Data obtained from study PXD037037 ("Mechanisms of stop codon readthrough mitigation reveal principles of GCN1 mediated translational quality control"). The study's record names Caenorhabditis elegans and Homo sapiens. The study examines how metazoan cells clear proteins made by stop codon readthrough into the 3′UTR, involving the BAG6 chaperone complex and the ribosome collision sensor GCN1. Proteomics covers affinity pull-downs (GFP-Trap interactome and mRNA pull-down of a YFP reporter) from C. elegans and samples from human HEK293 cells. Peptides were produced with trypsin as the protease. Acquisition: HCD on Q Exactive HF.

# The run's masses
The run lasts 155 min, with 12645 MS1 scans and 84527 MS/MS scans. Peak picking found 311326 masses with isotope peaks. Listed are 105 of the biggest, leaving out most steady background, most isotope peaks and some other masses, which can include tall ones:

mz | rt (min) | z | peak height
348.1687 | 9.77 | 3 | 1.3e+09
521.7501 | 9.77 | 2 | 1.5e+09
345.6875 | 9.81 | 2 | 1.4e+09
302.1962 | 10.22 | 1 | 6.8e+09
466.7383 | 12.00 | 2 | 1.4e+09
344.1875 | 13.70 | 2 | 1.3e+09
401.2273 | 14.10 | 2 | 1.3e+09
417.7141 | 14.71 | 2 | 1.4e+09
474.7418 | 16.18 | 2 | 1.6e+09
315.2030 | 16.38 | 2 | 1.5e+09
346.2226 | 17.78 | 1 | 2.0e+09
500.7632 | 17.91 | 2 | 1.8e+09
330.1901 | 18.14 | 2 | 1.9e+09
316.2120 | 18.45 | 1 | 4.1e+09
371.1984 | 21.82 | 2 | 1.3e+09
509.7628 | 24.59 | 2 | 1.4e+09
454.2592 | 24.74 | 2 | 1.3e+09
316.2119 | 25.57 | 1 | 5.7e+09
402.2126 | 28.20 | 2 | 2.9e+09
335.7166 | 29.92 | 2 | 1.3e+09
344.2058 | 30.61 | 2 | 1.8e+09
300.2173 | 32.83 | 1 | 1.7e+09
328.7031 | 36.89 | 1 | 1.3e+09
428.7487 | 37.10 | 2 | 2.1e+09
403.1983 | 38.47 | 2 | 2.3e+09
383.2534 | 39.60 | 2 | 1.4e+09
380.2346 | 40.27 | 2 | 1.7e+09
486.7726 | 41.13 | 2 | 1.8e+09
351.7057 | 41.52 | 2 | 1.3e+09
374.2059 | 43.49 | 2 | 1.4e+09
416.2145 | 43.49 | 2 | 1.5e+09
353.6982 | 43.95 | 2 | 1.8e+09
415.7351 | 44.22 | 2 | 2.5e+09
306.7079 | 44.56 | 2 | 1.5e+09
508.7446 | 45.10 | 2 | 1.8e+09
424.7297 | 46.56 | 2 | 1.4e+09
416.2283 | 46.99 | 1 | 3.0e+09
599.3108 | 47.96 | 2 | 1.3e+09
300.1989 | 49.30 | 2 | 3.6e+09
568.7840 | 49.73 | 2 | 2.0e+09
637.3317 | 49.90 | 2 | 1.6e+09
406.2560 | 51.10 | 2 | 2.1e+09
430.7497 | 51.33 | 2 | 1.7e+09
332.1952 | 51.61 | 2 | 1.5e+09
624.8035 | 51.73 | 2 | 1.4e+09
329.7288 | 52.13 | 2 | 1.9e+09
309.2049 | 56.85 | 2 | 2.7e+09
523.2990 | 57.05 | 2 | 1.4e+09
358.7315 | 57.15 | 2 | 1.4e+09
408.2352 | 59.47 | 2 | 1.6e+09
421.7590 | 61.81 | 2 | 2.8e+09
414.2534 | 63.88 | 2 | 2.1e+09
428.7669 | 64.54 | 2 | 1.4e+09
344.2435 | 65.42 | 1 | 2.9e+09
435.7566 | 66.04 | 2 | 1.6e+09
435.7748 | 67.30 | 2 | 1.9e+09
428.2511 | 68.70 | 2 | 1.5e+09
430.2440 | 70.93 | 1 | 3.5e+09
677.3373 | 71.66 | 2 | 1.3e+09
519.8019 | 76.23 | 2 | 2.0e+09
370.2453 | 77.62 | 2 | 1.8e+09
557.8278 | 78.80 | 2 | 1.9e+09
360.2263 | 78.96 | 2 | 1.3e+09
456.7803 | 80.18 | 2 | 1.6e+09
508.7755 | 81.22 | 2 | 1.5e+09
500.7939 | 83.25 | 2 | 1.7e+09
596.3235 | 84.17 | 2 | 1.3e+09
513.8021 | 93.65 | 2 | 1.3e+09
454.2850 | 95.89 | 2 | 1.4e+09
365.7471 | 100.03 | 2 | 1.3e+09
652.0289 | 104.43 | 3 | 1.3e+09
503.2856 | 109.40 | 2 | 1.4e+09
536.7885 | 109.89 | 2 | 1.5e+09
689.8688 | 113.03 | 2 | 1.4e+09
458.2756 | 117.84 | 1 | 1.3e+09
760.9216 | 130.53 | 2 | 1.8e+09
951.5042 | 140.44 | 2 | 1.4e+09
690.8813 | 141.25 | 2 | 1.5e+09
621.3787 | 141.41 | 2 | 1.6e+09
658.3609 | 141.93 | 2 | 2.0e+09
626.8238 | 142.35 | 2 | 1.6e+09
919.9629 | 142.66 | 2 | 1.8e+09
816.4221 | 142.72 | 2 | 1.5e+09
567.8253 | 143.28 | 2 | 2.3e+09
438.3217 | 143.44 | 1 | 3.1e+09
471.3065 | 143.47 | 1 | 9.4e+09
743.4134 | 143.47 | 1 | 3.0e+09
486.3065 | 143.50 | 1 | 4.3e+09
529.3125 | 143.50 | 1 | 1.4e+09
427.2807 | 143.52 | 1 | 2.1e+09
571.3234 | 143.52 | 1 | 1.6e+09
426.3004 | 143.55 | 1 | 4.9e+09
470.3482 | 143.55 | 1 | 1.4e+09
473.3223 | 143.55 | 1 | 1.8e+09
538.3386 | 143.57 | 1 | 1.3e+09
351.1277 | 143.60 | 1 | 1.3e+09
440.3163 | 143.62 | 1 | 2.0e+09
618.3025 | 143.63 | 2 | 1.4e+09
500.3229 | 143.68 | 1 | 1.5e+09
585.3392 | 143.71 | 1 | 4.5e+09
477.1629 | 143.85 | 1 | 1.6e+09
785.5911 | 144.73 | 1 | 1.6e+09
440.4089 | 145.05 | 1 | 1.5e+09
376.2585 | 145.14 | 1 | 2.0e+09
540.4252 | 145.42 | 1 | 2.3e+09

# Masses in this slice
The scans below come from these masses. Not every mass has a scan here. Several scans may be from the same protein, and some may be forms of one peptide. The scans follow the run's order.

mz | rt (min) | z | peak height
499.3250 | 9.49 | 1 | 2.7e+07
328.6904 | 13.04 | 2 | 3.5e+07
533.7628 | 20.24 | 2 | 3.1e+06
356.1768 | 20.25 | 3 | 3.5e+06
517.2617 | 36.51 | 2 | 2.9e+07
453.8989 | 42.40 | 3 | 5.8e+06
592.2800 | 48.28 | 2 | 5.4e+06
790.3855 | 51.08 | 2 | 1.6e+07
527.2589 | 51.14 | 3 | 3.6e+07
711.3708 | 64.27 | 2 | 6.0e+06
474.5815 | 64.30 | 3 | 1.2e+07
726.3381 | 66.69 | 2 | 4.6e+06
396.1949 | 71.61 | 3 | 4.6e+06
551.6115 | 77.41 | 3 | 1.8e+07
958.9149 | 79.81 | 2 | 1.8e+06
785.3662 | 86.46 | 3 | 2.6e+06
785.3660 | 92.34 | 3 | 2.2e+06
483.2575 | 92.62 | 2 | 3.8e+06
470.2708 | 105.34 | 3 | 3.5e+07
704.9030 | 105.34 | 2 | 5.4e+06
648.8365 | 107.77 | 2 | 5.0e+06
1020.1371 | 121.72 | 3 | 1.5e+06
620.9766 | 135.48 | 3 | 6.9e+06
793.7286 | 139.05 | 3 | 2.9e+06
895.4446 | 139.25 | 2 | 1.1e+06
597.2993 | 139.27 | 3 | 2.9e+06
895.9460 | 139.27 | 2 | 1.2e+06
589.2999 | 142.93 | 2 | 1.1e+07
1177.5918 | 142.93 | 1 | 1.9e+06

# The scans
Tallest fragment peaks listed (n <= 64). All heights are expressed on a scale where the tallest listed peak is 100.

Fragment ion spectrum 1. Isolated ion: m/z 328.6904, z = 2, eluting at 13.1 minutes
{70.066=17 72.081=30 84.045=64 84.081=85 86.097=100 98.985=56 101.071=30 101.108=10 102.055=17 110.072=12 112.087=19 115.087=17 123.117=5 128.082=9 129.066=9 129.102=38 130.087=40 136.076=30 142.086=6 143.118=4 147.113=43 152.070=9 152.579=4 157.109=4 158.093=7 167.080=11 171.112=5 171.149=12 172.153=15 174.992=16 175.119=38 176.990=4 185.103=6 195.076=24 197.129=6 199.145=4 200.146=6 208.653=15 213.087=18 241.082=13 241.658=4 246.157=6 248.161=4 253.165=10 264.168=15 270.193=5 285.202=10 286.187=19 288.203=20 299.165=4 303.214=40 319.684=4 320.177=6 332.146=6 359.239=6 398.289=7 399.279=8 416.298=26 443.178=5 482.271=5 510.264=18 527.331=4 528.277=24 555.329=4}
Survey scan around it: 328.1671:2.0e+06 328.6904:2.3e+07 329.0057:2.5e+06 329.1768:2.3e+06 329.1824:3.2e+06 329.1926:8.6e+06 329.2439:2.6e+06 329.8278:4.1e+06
Best hit: no confident match

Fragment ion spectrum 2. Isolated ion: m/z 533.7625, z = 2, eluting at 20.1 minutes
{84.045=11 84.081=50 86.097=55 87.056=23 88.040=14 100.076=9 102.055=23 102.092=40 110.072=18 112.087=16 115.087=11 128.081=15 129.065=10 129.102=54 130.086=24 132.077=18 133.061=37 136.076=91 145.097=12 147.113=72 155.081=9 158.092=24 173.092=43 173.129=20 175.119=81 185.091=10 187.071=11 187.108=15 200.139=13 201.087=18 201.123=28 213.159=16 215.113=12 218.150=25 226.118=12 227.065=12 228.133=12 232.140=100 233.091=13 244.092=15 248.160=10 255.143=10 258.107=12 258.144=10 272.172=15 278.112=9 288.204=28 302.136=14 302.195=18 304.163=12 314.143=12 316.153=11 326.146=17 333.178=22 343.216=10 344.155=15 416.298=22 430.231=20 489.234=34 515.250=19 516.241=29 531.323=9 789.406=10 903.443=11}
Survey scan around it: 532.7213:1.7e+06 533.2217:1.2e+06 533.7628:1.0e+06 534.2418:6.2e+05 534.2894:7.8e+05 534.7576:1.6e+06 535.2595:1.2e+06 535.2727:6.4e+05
Best hit: YNEEDIRK (very high)
Explained peaks:
84.045 E-H2O immonium
84.081 K-NH3 immonium
86.097 L/I immonium
87.056 N immonium
88.040 D immonium
102.055 E immonium
112.087 R-NH3 immonium
129.102 y1-H2O
130.086 y1-NH3
136.076 Y immonium
147.113 y1
278.112 b2
416.298 y3
531.323 y4
789.406 y6
903.443 y7

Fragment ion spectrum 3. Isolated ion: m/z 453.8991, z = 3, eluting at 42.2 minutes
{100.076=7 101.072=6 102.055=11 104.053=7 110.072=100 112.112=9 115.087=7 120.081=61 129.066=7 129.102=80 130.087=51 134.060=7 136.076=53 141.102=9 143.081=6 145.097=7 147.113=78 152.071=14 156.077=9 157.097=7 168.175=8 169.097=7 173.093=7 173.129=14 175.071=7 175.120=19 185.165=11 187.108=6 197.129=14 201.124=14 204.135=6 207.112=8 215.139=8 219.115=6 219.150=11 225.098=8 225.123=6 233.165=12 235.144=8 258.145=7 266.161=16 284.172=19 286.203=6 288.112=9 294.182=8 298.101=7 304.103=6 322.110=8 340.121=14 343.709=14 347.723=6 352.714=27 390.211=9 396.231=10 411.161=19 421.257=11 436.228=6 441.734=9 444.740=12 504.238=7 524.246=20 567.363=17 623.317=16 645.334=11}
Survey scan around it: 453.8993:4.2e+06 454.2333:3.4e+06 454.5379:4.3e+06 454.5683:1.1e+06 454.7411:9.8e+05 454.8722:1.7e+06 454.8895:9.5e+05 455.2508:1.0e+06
Best hit: NSIYHNSHLFK (low)
Explained peaks:
110.072 H immonium
120.081 F immonium
129.102 y1-H2O
130.087 y1-NH3
136.076 Y immonium
147.113 y1
204.135 y3^2+
294.182 y2
441.734 y7^2+
623.317 y10^2+

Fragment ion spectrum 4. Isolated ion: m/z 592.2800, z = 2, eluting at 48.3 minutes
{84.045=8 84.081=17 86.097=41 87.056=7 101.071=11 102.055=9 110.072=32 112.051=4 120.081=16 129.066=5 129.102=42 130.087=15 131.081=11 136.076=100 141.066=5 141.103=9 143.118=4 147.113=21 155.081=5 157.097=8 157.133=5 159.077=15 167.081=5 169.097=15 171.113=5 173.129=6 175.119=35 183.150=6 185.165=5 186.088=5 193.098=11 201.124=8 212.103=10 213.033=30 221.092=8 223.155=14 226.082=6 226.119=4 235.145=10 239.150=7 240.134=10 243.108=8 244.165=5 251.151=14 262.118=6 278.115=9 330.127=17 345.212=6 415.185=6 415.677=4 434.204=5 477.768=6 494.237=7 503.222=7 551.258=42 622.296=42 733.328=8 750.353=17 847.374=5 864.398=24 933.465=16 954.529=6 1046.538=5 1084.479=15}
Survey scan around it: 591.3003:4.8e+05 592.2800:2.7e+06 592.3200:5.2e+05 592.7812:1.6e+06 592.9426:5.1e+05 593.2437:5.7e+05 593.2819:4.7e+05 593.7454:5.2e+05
Best hit: VGYNQAGGFDR (very high)
Explained peaks:
84.045 Q-NH3 immonium
87.056 N immonium
101.071 Q immonium
120.081 F immonium
129.066 internal-AG
129.102 a2
136.076 Y immonium
157.097 b2
175.119 y1
186.088 internal-AGG
193.098 internal-GY-CO
221.092 internal-GY
243.108 internal-NQ
262.118 internal-GGF
278.115 internal-YN
434.204 b4
494.237 y4
551.258 y5
622.296 y6
733.328 y7-NH3
750.353 y7
847.374 y8-NH3
864.398 y8
1084.479 y10

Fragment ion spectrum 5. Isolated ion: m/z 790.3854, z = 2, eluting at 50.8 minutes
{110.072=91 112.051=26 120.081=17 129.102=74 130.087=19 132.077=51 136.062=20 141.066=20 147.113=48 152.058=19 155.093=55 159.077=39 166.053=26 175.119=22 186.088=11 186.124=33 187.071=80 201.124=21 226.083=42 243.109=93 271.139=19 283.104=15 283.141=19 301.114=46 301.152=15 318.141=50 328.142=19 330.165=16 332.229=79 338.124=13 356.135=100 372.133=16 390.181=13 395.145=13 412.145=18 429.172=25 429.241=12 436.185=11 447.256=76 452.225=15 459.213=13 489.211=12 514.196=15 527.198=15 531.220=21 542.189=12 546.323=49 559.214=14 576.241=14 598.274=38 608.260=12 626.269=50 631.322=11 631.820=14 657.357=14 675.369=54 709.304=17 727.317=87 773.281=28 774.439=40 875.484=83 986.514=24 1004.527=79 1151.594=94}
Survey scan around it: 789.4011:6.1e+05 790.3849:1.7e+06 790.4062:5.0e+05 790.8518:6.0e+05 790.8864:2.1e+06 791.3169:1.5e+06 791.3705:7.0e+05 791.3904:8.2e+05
Best hit: GENQFETVEVDGKK (very high)
Explained peaks:
120.081 F immonium
129.102 y1-H2O
130.087 y1-NH3
147.113 y1
159.077 a2
186.124 internal-GK
187.071 b2
201.124 internal-TV
243.109 internal-NQ
283.104 b3-H2O
301.114 b3
301.152 internal-DGK
330.165 internal-ETV
332.229 y3
412.145 b4-NH3
429.172 b4
447.256 y4
546.323 y5
559.214 b5-NH3
576.241 b5
631.322 y11-H2O^2+
631.820 y11-NH3^2+
657.357 y6-H2O
675.369 y6
774.439 y7
875.484 y8
986.514 y9-H2O
1004.527 y9
1151.594 y10

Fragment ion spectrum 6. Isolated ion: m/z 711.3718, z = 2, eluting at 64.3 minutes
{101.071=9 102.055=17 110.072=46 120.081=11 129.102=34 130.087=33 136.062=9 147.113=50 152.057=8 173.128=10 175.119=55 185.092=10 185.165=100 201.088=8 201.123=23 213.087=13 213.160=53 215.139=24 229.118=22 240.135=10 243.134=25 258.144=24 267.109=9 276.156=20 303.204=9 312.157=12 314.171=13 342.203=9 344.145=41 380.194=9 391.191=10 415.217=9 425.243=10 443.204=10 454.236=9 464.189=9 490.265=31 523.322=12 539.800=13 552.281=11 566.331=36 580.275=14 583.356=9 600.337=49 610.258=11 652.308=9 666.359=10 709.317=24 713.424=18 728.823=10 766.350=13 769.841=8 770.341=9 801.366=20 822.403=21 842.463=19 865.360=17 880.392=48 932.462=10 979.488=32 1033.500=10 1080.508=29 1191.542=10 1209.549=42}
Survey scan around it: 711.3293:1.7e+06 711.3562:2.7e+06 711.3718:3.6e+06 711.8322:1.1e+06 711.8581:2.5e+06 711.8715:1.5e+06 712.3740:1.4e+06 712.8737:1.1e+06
Best hit: VEDVHELPGGIEK (very high)
Explained peaks:
102.055 E immonium
110.072 H immonium
129.102 y1-H2O
130.087 y1-NH3
147.113 y1
201.123 a2
229.118 b2
258.144 y2-H2O
276.156 y2
344.145 b3
380.194 internal-HEL
490.265 y9^2+
539.800 y10^2+
552.281 a5
580.275 b5
600.337 y6
709.317 b6
713.424 y7
822.403 b7
842.463 y8
1033.500 b10
Apparently also in the isolation window: LVETVNNNFSER/2 at m/z 711.36, with y1 175.119, b2 213.160, b3 342.203, y5 652.308, y6 766.350, y7 880.392, y9 1080.508, y10 1209.549

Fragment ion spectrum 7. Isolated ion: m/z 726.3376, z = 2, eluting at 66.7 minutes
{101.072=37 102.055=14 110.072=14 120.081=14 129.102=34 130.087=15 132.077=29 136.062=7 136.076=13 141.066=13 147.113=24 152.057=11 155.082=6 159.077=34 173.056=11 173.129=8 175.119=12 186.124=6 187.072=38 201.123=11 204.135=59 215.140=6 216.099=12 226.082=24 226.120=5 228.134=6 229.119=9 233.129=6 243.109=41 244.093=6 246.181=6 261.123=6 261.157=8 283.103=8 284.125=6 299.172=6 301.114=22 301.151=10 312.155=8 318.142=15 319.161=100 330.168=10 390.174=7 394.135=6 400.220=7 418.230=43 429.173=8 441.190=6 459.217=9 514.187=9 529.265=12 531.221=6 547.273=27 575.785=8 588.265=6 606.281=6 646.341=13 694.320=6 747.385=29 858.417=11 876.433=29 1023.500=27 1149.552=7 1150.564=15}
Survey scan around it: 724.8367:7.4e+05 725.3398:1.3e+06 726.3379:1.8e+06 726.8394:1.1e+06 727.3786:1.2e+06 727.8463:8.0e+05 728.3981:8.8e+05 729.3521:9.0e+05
Against scan 5, this peptide measures about 128.10 Da lighter. Shared peaks include scan 5's b2, b3, b4 and y1. Shifted by that mass: that scan's y3 to 204.135 (y2 here), y4 to 319.161 (y3 here), y5 to 418.230 (y4 here), y6 to 547.273 (y5 here), y7 to 646.341 (y6 here).
Best hit: GENQFETVEVDGK (very high)
Explained peaks:
101.072 Q immonium
102.055 E immonium
120.081 F immonium
129.102 y1-H2O
130.087 y1-NH3
147.113 y1
159.077 a2
173.056 internal-DG
173.129 internal-TV-CO
186.124 y2-H2O
187.072 b2
201.123 internal-TV
204.135 y2
216.099 internal-EN-CO
226.082 internal-EN-H2O
229.119 internal-VE
243.109 internal-NQ
244.093 internal-EN
283.103 b3-H2O
301.114 b3
301.151 y3-H2O
312.155 internal-ETV-H2O
319.161 y3
330.168 internal-ETV
400.220 y4-H2O
418.230 y4
429.173 b4
529.265 y5-H2O
547.273 y5
646.341 y6
747.385 y7
858.417 y8-H2O
876.433 y8
1023.500 y9

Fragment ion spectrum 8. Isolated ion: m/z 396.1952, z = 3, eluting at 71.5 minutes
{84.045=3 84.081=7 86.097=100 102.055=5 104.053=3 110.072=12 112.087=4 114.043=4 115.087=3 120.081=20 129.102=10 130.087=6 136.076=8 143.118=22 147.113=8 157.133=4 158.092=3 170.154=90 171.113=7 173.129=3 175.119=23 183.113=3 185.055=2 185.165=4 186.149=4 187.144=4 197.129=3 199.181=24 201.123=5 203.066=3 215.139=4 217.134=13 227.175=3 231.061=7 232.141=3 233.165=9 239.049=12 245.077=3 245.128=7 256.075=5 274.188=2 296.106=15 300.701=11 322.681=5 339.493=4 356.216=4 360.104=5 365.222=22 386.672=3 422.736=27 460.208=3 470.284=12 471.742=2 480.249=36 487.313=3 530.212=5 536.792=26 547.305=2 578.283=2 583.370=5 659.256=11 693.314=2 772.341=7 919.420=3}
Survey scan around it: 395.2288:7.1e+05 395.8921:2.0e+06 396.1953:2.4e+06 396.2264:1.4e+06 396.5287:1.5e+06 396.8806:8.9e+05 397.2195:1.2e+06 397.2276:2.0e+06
Best hit: not identified

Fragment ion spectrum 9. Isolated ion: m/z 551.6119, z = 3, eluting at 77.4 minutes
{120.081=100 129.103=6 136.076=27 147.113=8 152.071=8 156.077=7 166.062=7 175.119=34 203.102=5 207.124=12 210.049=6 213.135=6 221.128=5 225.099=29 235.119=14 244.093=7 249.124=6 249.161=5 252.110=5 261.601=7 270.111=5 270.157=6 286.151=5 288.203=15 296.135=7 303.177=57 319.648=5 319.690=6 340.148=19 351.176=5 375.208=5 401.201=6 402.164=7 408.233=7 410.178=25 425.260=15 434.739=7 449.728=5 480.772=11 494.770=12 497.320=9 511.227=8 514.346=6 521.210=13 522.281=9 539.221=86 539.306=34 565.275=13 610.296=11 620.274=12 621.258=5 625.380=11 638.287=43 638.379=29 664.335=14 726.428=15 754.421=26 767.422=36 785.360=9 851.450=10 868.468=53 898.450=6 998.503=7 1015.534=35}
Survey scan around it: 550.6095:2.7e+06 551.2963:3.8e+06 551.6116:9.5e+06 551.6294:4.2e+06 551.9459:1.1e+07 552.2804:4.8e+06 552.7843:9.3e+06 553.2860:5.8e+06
Best hit: HSANEVFTEVNHLR (very high)
Explained peaks:
120.081 F immonium
175.119 y1
213.135 y3^2+
221.128 internal-FT-CO
225.099 b2
244.093 internal-NE
249.124 internal-FT
252.110 internal-NH
261.601 b5-NH3^2+
270.111 b5^2+
270.157 y4^2+
288.203 y2
296.135 b3
319.648 b6^2+
319.690 y5^2+
351.176 internal-VNH
375.208 y6-H2O^2+
402.164 internal-SANE
408.233 y3-NH3
410.178 b4
425.260 y3
434.739 y7^2+
511.227 a5
521.210 b5-H2O
522.281 y4-NH3
539.221 b5
539.306 y4
610.296 a6
620.274 b6-H2O
621.258 b6-NH3
638.287 b6
638.379 y5
767.422 y6
785.360 b7
868.468 y7
998.503 y8-NH3
1015.534 y8

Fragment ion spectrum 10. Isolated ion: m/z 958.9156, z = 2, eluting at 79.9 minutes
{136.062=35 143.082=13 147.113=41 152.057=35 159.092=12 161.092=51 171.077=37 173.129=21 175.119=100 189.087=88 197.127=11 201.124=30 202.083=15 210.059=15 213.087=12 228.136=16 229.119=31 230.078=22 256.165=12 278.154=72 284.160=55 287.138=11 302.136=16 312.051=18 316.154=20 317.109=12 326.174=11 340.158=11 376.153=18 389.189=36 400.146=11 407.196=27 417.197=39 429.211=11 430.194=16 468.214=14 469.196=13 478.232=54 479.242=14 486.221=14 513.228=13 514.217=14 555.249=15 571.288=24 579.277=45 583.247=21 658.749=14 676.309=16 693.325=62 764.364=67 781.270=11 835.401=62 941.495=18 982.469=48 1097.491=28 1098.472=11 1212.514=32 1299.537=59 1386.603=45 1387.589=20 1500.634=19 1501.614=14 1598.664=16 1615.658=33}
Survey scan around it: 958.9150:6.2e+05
Best hit: TSIDNSSDDFAANTAEMK (very high)
Explained peaks:
143.082 internal-AA
147.113 y1
161.092 a2
171.077 b2-H2O
173.129 internal-SI-CO
189.087 b2
201.124 internal-SI
202.083 internal-NS
229.119 internal-ID
230.078 internal-DN
278.154 y2
284.160 b3-H2O
302.136 internal-TAE
317.109 internal-DNS
389.189 y3-H2O
407.196 y3
417.197 b4
430.194 internal-SIDN
478.232 y4
513.228 b5-H2O
514.217 b5-NH3
579.277 y5
676.309 y6-NH3
693.325 y6
764.364 y7
835.401 y8
982.469 y9
1097.491 y10
1212.514 y11
1299.537 y12
1386.603 y13
1500.634 y14
1615.658 y15

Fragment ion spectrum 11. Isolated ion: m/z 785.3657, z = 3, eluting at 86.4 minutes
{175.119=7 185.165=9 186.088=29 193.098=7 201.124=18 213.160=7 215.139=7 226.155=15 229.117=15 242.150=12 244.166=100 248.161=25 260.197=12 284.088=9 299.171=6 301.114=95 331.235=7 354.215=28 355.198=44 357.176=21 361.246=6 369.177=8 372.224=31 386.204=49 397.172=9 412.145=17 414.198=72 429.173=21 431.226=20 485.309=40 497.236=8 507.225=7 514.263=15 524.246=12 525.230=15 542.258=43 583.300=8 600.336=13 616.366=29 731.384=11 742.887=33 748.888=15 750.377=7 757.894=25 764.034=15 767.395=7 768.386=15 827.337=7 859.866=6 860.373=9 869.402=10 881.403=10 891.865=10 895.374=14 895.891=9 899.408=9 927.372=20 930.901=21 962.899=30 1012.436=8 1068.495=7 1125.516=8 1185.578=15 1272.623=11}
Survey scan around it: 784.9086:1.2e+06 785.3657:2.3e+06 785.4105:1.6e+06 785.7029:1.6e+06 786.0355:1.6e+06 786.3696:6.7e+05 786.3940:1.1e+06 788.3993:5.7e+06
Best hit: YRMEM(+15.99)LYEGPHDDEAAVAIK (low); YRM(+15.99)EMLYEGPHDDEAAVAIK (very low)
Explained peaks (best match):
260.197 y2
331.235 y3
583.300 y11^2+
764.034 p-CH4SO^3+
827.337 b13^2+
891.865 b14^2+
927.372 b15^2+
962.899 b16^2+
1012.436 b17^2+

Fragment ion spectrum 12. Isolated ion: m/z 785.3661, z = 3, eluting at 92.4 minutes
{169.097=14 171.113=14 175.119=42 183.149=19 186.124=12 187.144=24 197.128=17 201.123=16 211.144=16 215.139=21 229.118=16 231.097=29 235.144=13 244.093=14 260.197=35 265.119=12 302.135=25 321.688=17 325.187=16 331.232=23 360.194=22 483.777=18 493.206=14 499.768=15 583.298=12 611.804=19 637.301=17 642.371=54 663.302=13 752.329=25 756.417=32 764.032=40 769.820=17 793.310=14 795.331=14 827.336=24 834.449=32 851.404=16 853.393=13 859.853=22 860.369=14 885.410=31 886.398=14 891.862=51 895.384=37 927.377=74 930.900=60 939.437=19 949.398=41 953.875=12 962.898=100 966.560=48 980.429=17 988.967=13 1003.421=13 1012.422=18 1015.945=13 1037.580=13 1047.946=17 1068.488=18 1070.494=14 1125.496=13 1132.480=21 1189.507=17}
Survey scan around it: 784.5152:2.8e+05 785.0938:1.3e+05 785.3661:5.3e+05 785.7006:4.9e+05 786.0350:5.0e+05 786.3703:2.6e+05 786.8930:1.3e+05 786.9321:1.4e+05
Best hit: YRMEM(+15.99)LYEGPHDDEAAVAIK (moderate); YRM(+15.99)EMLYEGPHDDEAAVAIK (very low)
Explained peaks (best match):
260.197 y2
331.232 y3
583.298 y11^2+
611.804 y12^2+
764.032 p-CH4SO^3+
769.820 b12^2+
827.336 b13^2+
891.862 b14^2+
927.377 b15^2+
939.437 b7-CH4SO
953.875 b16-H2O^2+
962.898 b16^2+
1003.421 b7
1012.422 b17^2+
1047.946 b18^2+
1125.496 b9-CH4SO
1132.480 b8
1189.507 b9

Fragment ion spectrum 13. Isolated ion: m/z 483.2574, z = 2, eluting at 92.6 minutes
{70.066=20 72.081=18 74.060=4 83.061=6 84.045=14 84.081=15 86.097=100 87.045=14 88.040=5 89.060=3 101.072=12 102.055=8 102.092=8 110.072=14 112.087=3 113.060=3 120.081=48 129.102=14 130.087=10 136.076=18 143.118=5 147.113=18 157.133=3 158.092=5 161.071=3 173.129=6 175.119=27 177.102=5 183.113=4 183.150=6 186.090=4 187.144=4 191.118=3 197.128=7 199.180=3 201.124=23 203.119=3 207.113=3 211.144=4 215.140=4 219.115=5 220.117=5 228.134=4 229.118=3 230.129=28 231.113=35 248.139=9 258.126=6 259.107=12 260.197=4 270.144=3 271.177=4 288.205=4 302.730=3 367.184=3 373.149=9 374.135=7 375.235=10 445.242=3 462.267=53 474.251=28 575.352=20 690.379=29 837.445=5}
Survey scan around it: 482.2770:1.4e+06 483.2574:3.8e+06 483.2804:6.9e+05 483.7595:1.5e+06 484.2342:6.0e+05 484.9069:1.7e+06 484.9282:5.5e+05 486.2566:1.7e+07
Best hit: QFDISSLR (very high)
Explained peaks:
84.045 Q-NH3 immonium
86.097 L/I immonium
88.040 D immonium
101.072 a1
112.087 R-NH3 immonium
120.081 F immonium
158.092 y1-NH3
173.129 internal-IS-CO
175.119 y1
183.113 internal-IS-H2O
201.124 internal-IS
229.118 internal-DI
248.139 a2
258.126 b2-H2O
259.107 b2-NH3
271.177 y2-NH3
288.205 y2
373.149 b3-H2O
374.135 b3-NH3
375.235 y3
445.242 y4-NH3
462.267 y4
474.251 p-H2O^2+
575.352 y5
690.379 y6
837.445 y7

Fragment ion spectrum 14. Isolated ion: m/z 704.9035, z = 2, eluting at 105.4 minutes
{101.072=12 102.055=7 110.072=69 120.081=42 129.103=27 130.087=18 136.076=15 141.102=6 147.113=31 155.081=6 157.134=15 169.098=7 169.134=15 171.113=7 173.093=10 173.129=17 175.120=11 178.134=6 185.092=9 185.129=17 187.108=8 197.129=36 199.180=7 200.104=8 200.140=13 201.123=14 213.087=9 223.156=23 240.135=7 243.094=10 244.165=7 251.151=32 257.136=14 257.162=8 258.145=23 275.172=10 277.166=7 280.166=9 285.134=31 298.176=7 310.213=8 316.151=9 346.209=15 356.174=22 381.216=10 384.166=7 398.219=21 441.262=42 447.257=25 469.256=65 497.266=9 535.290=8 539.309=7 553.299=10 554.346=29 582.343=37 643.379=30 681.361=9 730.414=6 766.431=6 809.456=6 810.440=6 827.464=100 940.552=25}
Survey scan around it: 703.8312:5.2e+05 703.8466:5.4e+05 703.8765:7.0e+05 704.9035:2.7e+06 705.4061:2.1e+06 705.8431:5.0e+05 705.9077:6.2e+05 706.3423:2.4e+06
Best hit: IAFHLPSPVTAQK (very high)
Explained peaks:
101.072 Q immonium
110.072 H immonium
120.081 F immonium
129.103 y1-H2O
130.087 y1-NH3
147.113 y1
155.081 internal-TA-H2O
157.134 a2
169.134 internal-PV-CO
173.093 internal-TA
173.129 internal-VT-CO
185.092 internal-PS
185.129 b2
197.129 internal-PV
200.104 internal-AQ
201.123 internal-VT
223.156 internal-HL-CO
251.151 internal-HL
257.162 y2-H2O
258.145 y2-NH3
275.172 y2
280.166 internal-LPS-H2O
285.134 internal-FH
298.176 internal-LPS
346.209 y3
356.174 internal-AFH
381.216 internal-PSPV
398.219 internal-FHL
441.262 a4
447.257 y4
469.256 b4
539.309 y10^2+
553.299 internal-PSPVTA
554.346 a5
582.343 b5
643.379 y6
730.414 y7
766.431 b7
809.456 y8-H2O
810.440 y8-NH3
827.464 y8
940.552 y9

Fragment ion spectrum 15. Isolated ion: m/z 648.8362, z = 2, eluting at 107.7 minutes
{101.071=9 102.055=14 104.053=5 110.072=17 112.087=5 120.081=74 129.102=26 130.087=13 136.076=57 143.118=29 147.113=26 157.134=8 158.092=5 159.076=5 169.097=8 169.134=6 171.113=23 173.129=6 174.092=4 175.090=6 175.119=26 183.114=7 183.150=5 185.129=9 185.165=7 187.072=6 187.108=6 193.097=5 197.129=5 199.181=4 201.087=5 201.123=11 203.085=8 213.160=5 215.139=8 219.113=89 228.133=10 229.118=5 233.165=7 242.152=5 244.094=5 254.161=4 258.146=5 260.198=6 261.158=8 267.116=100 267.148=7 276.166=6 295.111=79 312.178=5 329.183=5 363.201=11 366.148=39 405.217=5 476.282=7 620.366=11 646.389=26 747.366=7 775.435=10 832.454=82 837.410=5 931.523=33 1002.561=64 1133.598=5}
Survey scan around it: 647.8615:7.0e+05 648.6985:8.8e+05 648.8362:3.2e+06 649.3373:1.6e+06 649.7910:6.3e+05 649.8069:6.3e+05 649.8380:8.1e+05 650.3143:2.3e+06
Best hit: YMAVGEGLLSTR (very high)
Explained peaks:
102.055 E immonium
104.053 M immonium
112.087 R-NH3 immonium
136.076 Y immonium
143.118 internal-AV-CO
158.092 y1-NH3
159.076 internal-GE-CO
171.113 internal-AV
173.129 internal-LS-CO
175.090 internal-MA-CO
175.119 y1
183.114 internal-LS-H2O
187.072 internal-GE
201.123 internal-LS
203.085 internal-MA
228.133 internal-AVG
244.094 internal-GEG
267.116 a2
276.166 y2
295.111 b2
363.201 y3
366.148 b3
476.282 y4
646.389 y6
775.435 y7
832.454 y8
931.523 y9
1002.561 y10
1133.598 y11

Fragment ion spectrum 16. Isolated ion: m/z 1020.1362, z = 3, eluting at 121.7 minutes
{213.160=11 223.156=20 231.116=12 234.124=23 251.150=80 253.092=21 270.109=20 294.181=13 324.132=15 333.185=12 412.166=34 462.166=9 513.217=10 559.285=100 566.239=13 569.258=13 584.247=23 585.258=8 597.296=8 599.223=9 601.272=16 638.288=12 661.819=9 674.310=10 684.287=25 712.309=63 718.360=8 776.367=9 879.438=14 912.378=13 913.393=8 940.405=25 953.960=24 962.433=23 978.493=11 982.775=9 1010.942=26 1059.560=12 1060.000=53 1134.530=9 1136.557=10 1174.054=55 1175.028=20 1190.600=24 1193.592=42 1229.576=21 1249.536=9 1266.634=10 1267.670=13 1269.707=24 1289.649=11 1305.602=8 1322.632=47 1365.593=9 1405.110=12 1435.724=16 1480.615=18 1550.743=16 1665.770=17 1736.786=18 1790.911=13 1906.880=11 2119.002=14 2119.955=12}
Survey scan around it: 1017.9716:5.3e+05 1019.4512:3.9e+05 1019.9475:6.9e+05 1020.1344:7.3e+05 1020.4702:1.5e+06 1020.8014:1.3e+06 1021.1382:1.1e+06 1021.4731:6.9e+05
Best hit: no peptide assigned

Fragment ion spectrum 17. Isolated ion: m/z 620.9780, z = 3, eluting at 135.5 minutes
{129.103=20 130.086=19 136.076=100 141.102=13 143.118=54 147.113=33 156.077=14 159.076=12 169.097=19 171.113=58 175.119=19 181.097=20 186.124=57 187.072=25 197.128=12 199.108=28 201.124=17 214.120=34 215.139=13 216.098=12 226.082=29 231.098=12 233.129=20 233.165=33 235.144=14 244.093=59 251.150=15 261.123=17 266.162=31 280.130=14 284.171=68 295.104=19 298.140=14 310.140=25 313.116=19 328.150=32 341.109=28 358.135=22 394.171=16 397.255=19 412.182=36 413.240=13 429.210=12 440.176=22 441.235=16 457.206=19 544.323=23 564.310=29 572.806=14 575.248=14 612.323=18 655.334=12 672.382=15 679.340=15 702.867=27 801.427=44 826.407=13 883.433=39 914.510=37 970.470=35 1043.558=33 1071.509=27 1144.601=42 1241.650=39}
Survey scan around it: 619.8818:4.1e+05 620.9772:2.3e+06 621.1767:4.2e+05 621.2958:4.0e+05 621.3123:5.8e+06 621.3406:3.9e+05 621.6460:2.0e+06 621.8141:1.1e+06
Best hit: GGENVYPTEIEQFLHK (very high)
Explained peaks:
129.103 y1-H2O
130.086 y1-NH3
136.076 Y immonium
147.113 y1
159.076 internal-GE-CO
171.113 internal-PT-CO
181.097 internal-PT-H2O
186.124 internal-NV-CO
187.072 internal-GE
199.108 internal-PT
214.120 internal-NV
216.098 a3
226.082 b3-H2O
231.098 internal-TE
233.129 internal-YP-CO
244.093 b3
251.150 internal-LH
261.123 internal-YP
266.162 y2-H2O
284.171 y2
310.140 internal-PTE-H2O
328.150 internal-PTE
341.109 b4-NH3
358.135 b4
397.255 y3
429.210 a5
440.176 b5-NH3
441.235 internal-PTEI
457.206 b5
544.323 y4
572.806 y9^2+
612.323 y10-H2O^2+
672.382 y5
702.867 y11^2+
801.427 y6
914.510 y7
1043.558 y8
1144.601 y9
1241.650 y10

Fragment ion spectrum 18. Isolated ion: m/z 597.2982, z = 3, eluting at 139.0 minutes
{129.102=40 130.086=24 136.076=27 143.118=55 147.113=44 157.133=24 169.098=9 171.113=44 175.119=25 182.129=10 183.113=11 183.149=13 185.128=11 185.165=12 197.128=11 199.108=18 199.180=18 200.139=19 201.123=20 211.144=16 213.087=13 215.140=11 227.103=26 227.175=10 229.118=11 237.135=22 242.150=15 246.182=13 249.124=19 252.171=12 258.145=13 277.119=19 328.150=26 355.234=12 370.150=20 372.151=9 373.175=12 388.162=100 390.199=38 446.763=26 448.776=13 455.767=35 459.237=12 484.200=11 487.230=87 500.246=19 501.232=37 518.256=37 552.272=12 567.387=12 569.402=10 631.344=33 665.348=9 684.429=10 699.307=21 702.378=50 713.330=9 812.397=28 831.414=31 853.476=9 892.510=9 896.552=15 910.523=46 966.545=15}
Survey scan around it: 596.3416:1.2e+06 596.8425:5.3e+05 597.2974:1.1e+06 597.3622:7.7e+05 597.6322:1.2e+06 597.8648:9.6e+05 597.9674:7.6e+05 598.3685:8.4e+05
Best hit: SYHVPDIFEAIQNEK (very high)
Explained peaks:
129.102 y1-H2O
130.086 y1-NH3
136.076 Y immonium
147.113 y1
157.133 internal-AI-CO
185.128 internal-AI
197.128 internal-VP
201.123 internal-DI-CO
213.087 internal-PD
229.118 internal-DI
237.135 internal-HV
242.150 internal-IQ
249.124 internal-FE-CO
258.145 y2-H2O
277.119 internal-FE
370.150 b3-H2O
372.151 internal-QNE
373.175 y3-NH3
388.162 b3
390.199 y3
459.237 a4
487.230 b4
500.246 y4-H2O
501.232 y4-NH3
518.256 y4
631.344 y5
699.307 b6
702.378 y6
812.397 b7
831.414 y7

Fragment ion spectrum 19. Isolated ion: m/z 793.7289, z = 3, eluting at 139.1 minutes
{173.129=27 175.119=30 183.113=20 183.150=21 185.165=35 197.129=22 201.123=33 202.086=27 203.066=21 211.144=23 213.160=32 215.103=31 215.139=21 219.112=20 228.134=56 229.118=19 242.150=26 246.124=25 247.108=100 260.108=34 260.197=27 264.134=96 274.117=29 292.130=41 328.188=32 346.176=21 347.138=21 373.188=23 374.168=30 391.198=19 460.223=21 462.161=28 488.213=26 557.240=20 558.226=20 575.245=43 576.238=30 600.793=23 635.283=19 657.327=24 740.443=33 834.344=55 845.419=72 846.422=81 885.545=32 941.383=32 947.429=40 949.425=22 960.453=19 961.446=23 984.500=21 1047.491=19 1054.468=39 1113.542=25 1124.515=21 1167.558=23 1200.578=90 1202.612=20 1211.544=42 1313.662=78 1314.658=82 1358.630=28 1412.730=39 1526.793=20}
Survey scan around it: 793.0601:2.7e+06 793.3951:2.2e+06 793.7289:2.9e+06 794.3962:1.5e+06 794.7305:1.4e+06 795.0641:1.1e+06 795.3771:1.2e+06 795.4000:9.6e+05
Best hit: QYVDSMQLVLSEEDHTELIK with an M+2 precursor (high)
Explained peaks:
260.197 y2
264.134 a2
274.117 b2-H2O
292.130 b2
347.138 internal-SMQ
373.188 b3-H2O
374.168 b3-NH3
391.198 b3
460.223 internal-SMQL
488.213 b4-H2O
575.245 b5-H2O
600.793 y10^2+
657.327 y11^2+
834.344 b7-H2O
947.429 b8-H2O
984.500 y8
1047.491 b9-NH3
1113.542 y9
1200.578 y10
1313.662 y11
1314.658 y11 M+1
1412.730 y12

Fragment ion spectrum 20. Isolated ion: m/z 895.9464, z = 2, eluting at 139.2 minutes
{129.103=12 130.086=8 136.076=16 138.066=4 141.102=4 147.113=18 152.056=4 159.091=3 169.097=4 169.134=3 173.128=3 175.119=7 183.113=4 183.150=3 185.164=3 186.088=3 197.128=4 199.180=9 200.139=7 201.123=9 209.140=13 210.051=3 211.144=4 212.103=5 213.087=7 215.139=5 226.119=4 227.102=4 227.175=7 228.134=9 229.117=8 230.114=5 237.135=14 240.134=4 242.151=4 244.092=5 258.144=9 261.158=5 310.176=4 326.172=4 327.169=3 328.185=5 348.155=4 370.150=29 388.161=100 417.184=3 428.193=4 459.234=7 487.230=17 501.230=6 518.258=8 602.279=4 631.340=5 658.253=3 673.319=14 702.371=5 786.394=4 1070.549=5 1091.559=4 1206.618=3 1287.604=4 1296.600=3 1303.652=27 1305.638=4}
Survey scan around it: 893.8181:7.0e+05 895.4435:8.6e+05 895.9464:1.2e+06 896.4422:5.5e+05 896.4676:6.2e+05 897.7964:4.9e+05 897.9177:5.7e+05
Best hit: SYHVPDIFEAIQNEK with an M+1 precursor (very high)
Explained peaks:
129.103 y1-H2O
130.086 y1-NH3
136.076 Y immonium
147.113 y1
169.134 internal-VP-CO
197.128 internal-VP
201.123 internal-DI-CO
209.140 internal-HV-CO
213.087 internal-PD
229.117 internal-DI
237.135 internal-HV
242.151 internal-IQ
244.092 internal-NE
258.144 y2-H2O
261.158 internal-IF
326.172 internal-PDI
348.155 internal-FEA
370.150 b3-H2O
388.161 b3
459.234 a4
487.230 b4
501.230 y4-NH3
518.258 y4
602.279 internal-PDIFE
631.340 y5
673.319 internal-PDIFEA
702.371 y6
1091.559 y9
1303.652 y11

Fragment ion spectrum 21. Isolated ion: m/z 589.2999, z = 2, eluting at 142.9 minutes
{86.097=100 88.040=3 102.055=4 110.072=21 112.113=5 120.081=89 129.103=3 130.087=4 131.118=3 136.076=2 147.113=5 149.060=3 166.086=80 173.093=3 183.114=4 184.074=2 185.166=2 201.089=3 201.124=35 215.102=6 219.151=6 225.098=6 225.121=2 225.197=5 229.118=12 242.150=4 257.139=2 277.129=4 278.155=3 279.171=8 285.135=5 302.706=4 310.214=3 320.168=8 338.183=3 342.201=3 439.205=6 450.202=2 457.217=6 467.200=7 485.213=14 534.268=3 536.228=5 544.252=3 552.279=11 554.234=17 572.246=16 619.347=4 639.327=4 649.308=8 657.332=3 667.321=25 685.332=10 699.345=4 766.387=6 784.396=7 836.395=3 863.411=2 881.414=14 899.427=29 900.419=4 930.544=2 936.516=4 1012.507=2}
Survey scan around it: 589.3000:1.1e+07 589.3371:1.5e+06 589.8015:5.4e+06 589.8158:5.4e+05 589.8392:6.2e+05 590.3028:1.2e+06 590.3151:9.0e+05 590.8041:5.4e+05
Best hit: EAFHSLVDLF (very high)
Explained peaks:
86.097 L/I immonium
88.040 D immonium
102.055 a1
110.072 H immonium
120.081 F immonium
166.086 y1
173.093 a2
183.114 internal-SL-H2O
201.089 b2
201.124 internal-SL
215.102 internal-VD
225.098 internal-HS
229.118 internal-DL
257.139 internal-FH-CO
279.171 y2
285.135 internal-FH
338.183 internal-HSL
457.217 a4
467.200 b4-H2O
485.213 b4
544.252 a5
554.234 b5-H2O
572.246 b5
657.332 a6
667.321 b6-H2O
685.332 b6
766.387 b7-H2O
784.396 b7
881.414 b8-H2O
899.427 b8
1012.507 b9

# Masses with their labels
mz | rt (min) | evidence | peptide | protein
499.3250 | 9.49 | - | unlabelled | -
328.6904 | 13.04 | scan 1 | unlabelled | -
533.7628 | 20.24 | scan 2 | YNEEDIRK | ruvb-1
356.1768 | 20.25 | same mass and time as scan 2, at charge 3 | YNEEDIRK | ruvb-1
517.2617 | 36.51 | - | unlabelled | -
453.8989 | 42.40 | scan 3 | NSIYHNSHLFK (only a guess) | prmt-1, if the peptide is right
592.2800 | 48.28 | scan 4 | VGYNQAGGFDR | stt-3
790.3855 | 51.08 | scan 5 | GENQFETVEVDGKK | eef-2
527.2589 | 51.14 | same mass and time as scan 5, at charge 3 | GENQFETVEVDGKK | eef-2
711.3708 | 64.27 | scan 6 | VEDVHELPGGIEK | prmt-1
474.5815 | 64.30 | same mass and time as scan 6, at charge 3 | VEDVHELPGGIEK | prmt-1
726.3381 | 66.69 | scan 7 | GENQFETVEVDGK | eef-2
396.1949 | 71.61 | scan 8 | unlabelled | -
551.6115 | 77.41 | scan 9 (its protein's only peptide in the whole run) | HSANEVFTEVNHLR | col-98 (rests on one peptide)
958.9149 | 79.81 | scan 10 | TSIDNSSDDFAANTAEMK | mccc-2
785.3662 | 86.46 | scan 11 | YRMEM(+15.99)LYEGPHDDEAAVAIK (site uncertain) | eef-2
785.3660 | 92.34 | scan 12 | YRMEM(+15.99)LYEGPHDDEAAVAIK (site uncertain) | eef-2
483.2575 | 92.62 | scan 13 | QFDISSLR | acs-2
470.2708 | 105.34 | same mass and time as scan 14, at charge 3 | IAFHLPSPVTAQK | eef-2
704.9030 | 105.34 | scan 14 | IAFHLPSPVTAQK | eef-2
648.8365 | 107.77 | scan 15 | YMAVGEGLLSTR | cpt-5
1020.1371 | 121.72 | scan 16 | unlabelled | -
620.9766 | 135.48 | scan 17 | GGENVYPTEIEQFLHK | acs-2
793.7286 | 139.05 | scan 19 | QYVDSMQLVLSEEDHTELIK with an M+2 precursor | cpt-5
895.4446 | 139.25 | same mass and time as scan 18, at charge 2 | SYHVPDIFEAIQNEK | acs-2
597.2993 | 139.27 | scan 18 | SYHVPDIFEAIQNEK | acs-2
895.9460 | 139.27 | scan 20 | SYHVPDIFEAIQNEK with an M+1 precursor | acs-2
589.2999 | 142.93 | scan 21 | EAFHSLVDLF | cpt-5
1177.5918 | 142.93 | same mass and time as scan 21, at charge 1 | EAFHSLVDLF | cpt-5

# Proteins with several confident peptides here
- Scans 5, 7, 11, 12 and 14: 4 peptides of Elongation factor 2 (eef-2, P29691). These scans cover residues 91-104 and 348-380 of its 852 residues.
- Scans 13, 17, 18 and 20: 3 peptides of Medium-chain acyl-CoA ligase ACSF2, mitochondrial (acs-2, O18693). These scans cover residues 322-336, 358-365 and 502-517 of its 618 residues.
- Scans 15, 19 and 21: 3 peptides of Choline/carnitine acyltransferase domain-containing protein (cpt-5, G5EG54). These scans cover residues 155-174, 260-271 and 726-735 of its 735 residues.